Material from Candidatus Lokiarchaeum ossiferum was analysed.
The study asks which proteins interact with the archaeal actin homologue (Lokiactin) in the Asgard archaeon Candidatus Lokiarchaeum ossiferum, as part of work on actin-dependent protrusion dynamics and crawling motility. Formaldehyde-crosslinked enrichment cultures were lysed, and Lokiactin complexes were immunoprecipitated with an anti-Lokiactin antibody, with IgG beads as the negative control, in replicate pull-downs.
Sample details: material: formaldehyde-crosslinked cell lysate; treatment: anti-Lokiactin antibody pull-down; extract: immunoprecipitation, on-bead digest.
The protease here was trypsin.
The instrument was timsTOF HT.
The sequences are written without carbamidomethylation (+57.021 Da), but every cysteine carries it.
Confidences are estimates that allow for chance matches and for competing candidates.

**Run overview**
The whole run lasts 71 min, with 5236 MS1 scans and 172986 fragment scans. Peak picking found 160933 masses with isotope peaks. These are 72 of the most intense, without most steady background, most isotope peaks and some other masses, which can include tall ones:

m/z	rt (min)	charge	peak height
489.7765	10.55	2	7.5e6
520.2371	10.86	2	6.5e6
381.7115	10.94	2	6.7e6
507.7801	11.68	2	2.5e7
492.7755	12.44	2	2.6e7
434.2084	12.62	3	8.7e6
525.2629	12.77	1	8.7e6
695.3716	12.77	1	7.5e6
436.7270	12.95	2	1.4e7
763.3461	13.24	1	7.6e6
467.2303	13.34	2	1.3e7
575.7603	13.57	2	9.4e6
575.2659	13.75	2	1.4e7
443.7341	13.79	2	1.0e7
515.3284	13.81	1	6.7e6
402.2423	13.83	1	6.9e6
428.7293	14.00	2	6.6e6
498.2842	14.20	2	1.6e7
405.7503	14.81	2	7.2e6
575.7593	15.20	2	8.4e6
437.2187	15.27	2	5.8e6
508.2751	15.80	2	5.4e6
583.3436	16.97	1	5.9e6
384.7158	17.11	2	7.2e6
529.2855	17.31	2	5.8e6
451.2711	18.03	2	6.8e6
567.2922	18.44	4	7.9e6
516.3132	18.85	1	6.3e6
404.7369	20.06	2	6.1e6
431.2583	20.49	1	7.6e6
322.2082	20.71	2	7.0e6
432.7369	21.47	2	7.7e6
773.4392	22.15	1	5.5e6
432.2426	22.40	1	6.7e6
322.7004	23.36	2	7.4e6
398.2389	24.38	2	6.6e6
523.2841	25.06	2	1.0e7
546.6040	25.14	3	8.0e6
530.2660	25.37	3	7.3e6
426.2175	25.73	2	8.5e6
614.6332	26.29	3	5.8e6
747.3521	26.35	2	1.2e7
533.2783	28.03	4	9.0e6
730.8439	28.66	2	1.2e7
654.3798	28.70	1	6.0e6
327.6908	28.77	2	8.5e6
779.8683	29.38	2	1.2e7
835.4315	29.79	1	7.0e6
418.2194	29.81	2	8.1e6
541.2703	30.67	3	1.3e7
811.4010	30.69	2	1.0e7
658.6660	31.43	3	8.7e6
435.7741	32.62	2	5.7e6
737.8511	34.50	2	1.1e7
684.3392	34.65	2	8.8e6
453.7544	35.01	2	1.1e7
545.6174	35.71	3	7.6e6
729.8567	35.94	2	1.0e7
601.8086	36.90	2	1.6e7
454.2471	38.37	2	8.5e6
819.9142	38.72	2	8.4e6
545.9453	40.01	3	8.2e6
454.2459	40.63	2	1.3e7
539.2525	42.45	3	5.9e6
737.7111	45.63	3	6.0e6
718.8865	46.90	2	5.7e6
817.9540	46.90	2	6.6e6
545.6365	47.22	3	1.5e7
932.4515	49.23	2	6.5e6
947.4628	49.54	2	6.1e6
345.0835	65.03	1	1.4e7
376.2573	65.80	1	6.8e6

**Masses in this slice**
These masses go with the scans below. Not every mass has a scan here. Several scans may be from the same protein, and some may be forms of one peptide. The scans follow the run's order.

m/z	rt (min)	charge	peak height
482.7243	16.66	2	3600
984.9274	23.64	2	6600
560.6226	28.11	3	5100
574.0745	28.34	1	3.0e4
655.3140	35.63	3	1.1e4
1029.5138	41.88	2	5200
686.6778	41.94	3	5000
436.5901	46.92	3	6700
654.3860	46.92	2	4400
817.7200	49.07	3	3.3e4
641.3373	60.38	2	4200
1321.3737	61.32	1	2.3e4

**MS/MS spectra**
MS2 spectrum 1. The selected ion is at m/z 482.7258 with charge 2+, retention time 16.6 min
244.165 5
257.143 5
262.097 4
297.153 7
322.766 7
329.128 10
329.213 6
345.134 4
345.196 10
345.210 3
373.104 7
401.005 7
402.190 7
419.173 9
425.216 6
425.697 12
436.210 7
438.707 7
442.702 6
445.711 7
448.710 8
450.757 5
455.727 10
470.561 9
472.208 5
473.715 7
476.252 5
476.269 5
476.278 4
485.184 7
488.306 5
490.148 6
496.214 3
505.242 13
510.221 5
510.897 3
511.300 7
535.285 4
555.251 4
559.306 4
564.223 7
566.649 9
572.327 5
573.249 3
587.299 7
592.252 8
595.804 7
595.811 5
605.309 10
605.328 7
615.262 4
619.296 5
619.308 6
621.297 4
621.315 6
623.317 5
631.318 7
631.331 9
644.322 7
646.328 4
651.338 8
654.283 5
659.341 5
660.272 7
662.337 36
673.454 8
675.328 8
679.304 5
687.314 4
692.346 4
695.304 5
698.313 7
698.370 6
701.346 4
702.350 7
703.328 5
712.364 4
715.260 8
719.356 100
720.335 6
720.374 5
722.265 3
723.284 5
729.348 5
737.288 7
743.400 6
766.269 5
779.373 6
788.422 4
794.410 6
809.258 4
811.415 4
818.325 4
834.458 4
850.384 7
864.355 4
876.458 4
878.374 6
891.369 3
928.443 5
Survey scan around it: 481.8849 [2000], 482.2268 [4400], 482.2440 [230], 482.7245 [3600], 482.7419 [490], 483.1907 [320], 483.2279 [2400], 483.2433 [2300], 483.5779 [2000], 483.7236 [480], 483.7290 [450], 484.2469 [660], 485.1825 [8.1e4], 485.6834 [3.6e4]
Labelled peaks: y4 476.269; y5 +E 605.309; y6 +G 662.337; y7 +G 719.356; y8 +M 850.384; y8²⁺ 425.697; b9 818.325; y3-H2O 329.213; y5-H2O 587.299; y6-H2O 644.322; y7-H2O 701.346; precursor-H2O²⁺ 473.715
Plausible peptides: {"GGMGGEETVK": "90%"}
From: Sensor histidine kinase RcsC (NEF87_004380, A0ABY6HXF2)

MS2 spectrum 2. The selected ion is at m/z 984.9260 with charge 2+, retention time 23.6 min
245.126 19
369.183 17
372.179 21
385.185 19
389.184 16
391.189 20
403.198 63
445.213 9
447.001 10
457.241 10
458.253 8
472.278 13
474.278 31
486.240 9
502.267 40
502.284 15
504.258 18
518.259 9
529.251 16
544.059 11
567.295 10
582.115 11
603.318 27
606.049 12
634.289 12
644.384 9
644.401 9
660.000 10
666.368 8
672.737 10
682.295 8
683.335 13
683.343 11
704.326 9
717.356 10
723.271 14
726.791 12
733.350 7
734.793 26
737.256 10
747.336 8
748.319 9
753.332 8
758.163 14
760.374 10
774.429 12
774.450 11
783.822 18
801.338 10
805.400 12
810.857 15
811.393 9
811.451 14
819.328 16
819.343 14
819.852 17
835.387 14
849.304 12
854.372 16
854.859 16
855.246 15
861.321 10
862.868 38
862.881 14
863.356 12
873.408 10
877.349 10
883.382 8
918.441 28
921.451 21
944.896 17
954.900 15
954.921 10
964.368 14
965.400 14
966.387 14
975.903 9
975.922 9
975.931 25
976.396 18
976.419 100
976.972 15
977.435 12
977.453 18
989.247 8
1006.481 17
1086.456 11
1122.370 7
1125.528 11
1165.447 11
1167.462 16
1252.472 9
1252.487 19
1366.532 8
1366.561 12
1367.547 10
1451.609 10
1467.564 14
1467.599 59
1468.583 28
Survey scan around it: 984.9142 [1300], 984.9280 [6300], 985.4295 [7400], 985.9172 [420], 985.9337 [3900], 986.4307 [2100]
Labelled peaks: y4 518.259; y6 +DD 748.319; y7 +E 877.349; y8 +S 964.368; y10 +NS 1165.447; y11 +S 1252.487; y12 +N 1366.532; y13 +T 1467.599; y14²⁺ +V 783.822; y15²⁺ +A 819.343; y16²⁺ +S 862.868; b4 403.198; b5 +V 502.267; b6 +T 603.318; b7 +N 717.356; b9 +SN 918.441; b14 1451.609; b4-H2O 385.185; precursor-H2O²⁺ 975.922; precursor-NH3²⁺ 976.419; y12 isotope 1367.547
Plausible peptides: {"MISAVTNSNSSEDDEQNK": "99%"}
From: MPN domain-containing protein (NEF87_000841, A0ABY6HMB3)

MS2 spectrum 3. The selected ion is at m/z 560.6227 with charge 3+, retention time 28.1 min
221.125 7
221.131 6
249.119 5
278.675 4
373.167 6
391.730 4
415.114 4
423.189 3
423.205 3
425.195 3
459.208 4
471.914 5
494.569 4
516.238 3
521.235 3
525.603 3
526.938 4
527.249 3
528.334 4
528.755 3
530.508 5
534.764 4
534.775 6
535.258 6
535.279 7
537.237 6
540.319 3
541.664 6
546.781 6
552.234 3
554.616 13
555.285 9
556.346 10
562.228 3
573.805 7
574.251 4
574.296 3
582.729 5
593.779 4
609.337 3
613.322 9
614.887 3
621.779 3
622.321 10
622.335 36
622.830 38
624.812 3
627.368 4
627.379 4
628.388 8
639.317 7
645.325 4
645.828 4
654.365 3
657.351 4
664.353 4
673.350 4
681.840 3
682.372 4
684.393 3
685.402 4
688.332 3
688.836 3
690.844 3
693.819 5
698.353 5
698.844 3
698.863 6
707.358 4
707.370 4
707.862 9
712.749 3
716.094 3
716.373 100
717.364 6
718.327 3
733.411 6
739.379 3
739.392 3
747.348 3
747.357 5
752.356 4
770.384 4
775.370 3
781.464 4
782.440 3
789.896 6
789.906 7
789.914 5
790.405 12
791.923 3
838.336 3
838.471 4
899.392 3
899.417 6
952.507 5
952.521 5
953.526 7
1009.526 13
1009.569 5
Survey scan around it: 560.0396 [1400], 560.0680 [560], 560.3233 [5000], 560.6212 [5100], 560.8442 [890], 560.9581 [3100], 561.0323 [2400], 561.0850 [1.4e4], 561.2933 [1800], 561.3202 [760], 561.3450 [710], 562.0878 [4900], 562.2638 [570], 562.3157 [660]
Labelled peaks: y6 556.346; y6²⁺ 278.675; y7 +A 627.379; y8 +G 684.393; y9 +P 781.464; y10 +G 838.471; y12 +GG 952.521; y13 +G 1009.526; y14²⁺ +H 573.805; y15²⁺ +P 622.335; y17²⁺ +ST 716.373; y18²⁺ +F 789.906; y18³⁺ 526.938; b2 +TF 249.119; b10 899.392; b12²⁺ +PG 527.249; y16-NH3²⁺ 664.353; y17-H2O²⁺ 707.370; y17-NH3²⁺ 707.862; b5-H2O 516.238; a2 221.131; precursor-H2O³⁺ 554.616; y18²⁺ isotope 790.405
Plausible peptides: {"TFSTPHGGGGPGAGPVGVK": "99%"}
From: glycine dehydrogenase (aminomethyl-transferring) (NEF87_002433, A0ABY6HRK8)

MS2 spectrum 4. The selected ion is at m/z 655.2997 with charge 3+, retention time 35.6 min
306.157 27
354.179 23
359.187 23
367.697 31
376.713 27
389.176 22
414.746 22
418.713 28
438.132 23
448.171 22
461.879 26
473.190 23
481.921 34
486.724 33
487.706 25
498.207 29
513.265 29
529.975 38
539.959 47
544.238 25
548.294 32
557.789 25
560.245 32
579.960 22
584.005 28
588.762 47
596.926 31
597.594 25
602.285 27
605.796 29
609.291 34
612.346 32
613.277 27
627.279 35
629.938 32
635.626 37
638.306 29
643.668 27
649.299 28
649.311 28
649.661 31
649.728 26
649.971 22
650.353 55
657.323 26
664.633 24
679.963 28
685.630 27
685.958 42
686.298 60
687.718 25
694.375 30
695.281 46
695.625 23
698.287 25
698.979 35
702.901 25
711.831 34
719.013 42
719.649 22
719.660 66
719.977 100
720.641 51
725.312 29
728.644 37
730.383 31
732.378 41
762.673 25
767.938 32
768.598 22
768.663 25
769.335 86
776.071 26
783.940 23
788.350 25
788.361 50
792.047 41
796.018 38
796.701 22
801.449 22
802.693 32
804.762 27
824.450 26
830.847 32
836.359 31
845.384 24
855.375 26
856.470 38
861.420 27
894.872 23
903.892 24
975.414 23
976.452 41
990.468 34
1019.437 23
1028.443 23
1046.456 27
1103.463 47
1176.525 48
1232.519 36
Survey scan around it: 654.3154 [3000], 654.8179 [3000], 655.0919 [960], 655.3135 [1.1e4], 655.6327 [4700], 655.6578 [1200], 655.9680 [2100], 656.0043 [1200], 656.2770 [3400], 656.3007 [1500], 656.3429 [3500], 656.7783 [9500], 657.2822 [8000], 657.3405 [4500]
Labelled peaks: y5 732.378; y6 +E 861.420; y7 +E 990.468; y9 +GE 1176.525; y9²⁺ 588.762; b4 544.238; b5 +I 657.323; b6 +M 788.361; b7 +G 845.384; b9 +EE 1103.463; b10 +E 1232.519; y7-H2O²⁺ 486.724; b13-H2O²⁺ 836.359; precursor-H2O³⁺ 649.299
Plausible peptides: {"(ac)-SEREIMGEEEWDRQK": "99%"}
From: MPN domain-containing protein (NEF87_000841, A0ABY6HMB3)

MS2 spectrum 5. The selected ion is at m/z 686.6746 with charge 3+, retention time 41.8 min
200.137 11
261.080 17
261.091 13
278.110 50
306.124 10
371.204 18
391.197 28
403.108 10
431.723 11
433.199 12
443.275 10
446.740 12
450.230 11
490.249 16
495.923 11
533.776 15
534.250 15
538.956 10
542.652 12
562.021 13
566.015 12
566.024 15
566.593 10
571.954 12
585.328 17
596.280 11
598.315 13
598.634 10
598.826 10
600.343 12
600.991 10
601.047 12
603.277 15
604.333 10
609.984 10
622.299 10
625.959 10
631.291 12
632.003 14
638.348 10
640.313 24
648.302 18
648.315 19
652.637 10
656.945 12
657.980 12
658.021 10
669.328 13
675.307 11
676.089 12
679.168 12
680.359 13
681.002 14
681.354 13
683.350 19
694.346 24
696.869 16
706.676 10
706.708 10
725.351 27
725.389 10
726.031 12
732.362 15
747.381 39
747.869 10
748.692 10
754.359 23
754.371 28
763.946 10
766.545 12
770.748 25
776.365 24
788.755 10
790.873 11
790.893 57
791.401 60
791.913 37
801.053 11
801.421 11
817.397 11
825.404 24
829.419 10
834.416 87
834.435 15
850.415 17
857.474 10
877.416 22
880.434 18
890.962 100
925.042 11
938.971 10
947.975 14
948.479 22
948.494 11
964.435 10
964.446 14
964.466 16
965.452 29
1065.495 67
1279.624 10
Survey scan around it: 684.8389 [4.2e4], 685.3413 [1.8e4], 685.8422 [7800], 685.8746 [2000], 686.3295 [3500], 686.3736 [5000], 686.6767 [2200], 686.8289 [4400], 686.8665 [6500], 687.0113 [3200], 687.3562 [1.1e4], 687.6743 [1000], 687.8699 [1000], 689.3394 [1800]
Labelled peaks: y3 +SHK 371.204; y5 +YN 648.315; y6 +Q 776.365; y7 +T 877.416; y8 +S 964.446; y9 +T 1065.495; y11 +TL 1279.624; y11²⁺ 640.313; y12²⁺ +L 696.869; y13²⁺ +T 747.381; y14²⁺ +S 790.893; y15²⁺ +S 834.416; y16²⁺ +L 890.962; y17²⁺ +N 947.975; b2 +YN 278.110; b3 +L 391.197; b8 880.434; y5-NH3 631.291; y15-H2O²⁺ 825.404; y17-H2O²⁺ 938.971; b2-NH3 261.091; b6-H2O 648.302; precursor-NH3³⁺ 681.002; y14²⁺ isotope 791.401; y17²⁺ isotope 948.479
Plausible peptides: {"YNLSSTLTLTSTQYNSHK": "99%"}

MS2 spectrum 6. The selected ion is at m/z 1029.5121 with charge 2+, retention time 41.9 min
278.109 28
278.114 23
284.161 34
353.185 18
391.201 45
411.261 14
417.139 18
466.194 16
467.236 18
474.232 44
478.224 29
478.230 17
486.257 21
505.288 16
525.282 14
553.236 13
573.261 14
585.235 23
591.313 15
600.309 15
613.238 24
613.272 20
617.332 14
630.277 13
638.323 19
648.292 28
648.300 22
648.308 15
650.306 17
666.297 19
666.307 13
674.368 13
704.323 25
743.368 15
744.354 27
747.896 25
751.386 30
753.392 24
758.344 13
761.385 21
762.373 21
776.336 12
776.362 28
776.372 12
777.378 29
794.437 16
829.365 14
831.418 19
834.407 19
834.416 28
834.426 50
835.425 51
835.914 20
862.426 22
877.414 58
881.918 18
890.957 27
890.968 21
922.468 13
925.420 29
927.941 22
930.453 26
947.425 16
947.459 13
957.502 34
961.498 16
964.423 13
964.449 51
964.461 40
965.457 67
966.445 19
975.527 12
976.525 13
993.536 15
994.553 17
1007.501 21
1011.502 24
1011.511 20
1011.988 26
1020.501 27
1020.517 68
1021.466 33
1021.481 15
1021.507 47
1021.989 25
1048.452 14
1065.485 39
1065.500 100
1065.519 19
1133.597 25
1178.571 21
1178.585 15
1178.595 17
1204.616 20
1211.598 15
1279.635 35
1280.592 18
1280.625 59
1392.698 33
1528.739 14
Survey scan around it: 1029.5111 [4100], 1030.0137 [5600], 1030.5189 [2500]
The same neutral mass as scan 5, in a different charge state and at about the same time. The peaks in common include scan 5's y5, y6, y7, y8, y9, y11, y15²⁺ and y16²⁺.
Labelled peaks: y5 648.308; y6 +Q 776.372; y7 +T 877.414; y8 +S 964.449; y9 +T 1065.500; y10 +L 1178.585; y11 +T 1279.635; y12 +L 1392.698; y15²⁺ +SST 834.416; y16²⁺ +L 890.957; b2 +YN 278.114; b3 +L 391.201; b4 +S 478.230; b6 +ST 666.307; b9 +LTL 993.536; y4-H2O 467.236; y8-NH3 947.425; y9-NH3 1048.452; b6-H2O 648.300; b7-H2O 761.385; b7-NH3 762.373; b8-H2O 862.426; b9-H2O 975.527; b17-H2O²⁺ 947.459; precursor-H2O²⁺ 1020.501; b9-H2O isotope 976.525
Plausible peptides: {"YNLSSTLTLTSTQYNSHK": "99%"}

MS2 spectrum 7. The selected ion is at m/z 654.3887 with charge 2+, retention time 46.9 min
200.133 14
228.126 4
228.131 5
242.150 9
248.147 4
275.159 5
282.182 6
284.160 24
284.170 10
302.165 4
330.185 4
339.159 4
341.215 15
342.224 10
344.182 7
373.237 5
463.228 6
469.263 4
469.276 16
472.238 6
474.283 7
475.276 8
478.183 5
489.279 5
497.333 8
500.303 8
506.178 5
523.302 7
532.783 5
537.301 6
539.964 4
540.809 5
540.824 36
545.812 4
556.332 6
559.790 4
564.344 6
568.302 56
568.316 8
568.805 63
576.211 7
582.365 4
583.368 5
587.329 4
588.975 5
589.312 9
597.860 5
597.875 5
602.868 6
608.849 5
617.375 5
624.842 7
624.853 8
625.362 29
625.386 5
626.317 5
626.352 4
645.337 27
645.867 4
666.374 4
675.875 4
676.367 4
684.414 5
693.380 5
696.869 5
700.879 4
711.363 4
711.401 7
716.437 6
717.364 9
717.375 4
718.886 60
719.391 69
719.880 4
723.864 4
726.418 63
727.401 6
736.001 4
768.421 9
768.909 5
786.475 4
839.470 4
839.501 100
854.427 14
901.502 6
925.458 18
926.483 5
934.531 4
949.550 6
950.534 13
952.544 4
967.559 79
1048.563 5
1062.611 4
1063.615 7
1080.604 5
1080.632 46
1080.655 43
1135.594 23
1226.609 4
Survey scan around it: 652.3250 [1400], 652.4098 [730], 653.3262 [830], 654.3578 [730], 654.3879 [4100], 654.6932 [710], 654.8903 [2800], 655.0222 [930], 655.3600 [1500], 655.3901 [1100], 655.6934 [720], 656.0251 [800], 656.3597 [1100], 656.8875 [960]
Labelled peaks: y2 +HK 284.170; y5 +EIV 625.362; y6 +T 726.418; y7 +I 839.501; y8 +Q 967.559; y9 +L 1080.632; y9²⁺ 540.824; b2 +NI 228.131; b3 +L 341.215; b4 +Q 469.276; b5 +I 582.365; y8-H2O 949.550; y8-NH3 950.534; y8-H2O²⁺ 475.276; y9-H2O 1062.611; y9-NH3 1063.615; b5-H2O 564.344; b6-NH3 666.374; precursor-NH3²⁺ 645.867; int(ITE) 344.182; int(QITE) 472.238
Plausible peptides: {"NILQITEIVHK": "99%"}
From: glycine dehydrogenase (aminomethyl-transferring) (NEF87_002433, A0ABY6HRK8)

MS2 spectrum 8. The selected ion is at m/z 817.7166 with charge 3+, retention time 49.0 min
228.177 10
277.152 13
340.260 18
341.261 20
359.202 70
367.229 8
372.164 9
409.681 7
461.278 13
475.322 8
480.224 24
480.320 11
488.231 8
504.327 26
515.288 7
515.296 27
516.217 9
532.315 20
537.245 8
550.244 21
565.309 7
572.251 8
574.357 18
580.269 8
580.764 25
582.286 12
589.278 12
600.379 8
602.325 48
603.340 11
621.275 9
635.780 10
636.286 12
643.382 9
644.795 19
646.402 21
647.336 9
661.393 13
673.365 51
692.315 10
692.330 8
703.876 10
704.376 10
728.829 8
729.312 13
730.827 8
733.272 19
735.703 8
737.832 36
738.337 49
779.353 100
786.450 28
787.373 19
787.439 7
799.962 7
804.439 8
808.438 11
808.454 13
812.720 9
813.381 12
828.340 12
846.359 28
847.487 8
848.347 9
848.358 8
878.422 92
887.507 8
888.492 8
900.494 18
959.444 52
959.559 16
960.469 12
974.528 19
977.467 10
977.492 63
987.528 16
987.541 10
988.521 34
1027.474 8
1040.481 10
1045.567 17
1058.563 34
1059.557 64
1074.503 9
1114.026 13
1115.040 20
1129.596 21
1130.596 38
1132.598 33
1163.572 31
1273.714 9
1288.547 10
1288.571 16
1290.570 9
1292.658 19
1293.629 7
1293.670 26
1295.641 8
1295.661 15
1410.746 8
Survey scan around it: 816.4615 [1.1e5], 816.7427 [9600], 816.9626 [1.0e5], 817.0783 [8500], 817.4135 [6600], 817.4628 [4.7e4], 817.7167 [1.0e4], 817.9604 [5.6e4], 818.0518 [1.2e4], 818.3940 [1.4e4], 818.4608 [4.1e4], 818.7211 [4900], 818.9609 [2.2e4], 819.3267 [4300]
Labelled peaks: -
Plausible peptides: unknown
A peptide near this m/z would explain some peaks: LLIYAASDLASGVPSR (2+, m/z 816.96): b3 340.260; y3 359.202; y5 515.296; b5 574.357; y6 602.325; y7 673.365; y8 786.450

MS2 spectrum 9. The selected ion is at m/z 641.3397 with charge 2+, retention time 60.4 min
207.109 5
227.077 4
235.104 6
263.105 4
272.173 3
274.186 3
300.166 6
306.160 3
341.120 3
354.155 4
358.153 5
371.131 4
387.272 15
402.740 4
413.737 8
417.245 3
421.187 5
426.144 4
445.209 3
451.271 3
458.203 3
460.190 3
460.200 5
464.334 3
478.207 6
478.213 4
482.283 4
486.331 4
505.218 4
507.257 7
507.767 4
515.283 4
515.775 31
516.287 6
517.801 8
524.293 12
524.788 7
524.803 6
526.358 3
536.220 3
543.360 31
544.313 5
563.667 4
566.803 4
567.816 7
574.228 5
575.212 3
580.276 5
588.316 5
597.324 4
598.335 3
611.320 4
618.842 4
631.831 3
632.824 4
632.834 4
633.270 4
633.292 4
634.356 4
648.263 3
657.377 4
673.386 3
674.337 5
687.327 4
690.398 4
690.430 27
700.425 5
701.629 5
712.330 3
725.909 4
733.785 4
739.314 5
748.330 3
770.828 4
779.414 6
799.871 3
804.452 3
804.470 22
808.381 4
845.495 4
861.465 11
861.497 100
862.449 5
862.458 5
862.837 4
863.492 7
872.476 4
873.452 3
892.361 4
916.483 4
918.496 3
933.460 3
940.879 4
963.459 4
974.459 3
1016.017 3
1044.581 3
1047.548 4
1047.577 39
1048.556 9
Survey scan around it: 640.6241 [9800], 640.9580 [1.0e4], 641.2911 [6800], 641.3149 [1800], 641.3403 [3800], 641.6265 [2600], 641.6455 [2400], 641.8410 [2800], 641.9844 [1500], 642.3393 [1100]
Labelled peaks: y2 +VR 274.186; y3 +L 387.272; y4 +V 486.331; y5 +G 543.360; y6 +F 690.430; y7 +N 804.470; y7²⁺ 402.740; y8 +G 861.497; y9 +W 1047.577; y9²⁺ 524.293; b2 +SF 235.104; b3 +W 421.187; b4 +G 478.207; b6 +NF 739.314; y9-NH3²⁺ 515.775; b4-H2O 460.200; a2 207.109; precursor-NH3²⁺ 632.824; int(WGN) 358.153; int(FWGN) 505.218
Plausible peptides: {"SFWGNFGVLVR": "99%"}
From: glycine dehydrogenase (aminomethyl-transferring) (NEF87_002433, A0ABY6HRK8)

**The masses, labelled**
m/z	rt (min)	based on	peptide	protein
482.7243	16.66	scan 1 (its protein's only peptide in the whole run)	GGMGGEETVK	Sensor histidine kinase RcsC (A0ABY6HXF2) (rests on one peptide)
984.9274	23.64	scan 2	MISAVTNSNSSEDDEQNK	MPN domain-containing protein (A0ABY6HMB3)
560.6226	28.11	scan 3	TFSTPHGGGGPGAGPVGVK	glycine dehydrogenase (aminomethyl-transferring) (A0ABY6HRK8)
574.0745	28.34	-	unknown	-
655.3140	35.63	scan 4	(ac)-SEREIMGEEEWDRQK	MPN domain-containing protein (A0ABY6HMB3)
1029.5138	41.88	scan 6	YNLSSTLTLTSTQYNSHK	-
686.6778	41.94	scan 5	YNLSSTLTLTSTQYNSHK	-
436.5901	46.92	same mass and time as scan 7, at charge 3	NILQITEIVHK	glycine dehydrogenase (aminomethyl-transferring) (A0ABY6HRK8)
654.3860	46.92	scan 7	NILQITEIVHK	glycine dehydrogenase (aminomethyl-transferring) (A0ABY6HRK8)
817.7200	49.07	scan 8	unknown	-
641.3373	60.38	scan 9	SFWGNFGVLVR	glycine dehydrogenase (aminomethyl-transferring) (A0ABY6HRK8)
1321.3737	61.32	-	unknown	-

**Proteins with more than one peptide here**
- Scans 2 and 4: 2 peptides of MPN domain-containing protein (NEF87_000841, A0ABY6HMB3). These scans cover residues 2-16 and 136-153 of its 477 residues.
- Scans 3, 7 and 9: 3 peptides of glycine dehydrogenase (aminomethyl-transferring) (NEF87_002433, A0ABY6HRK8). These scans cover residues 224-234, 270-288 and 322-332 of its 477 residues.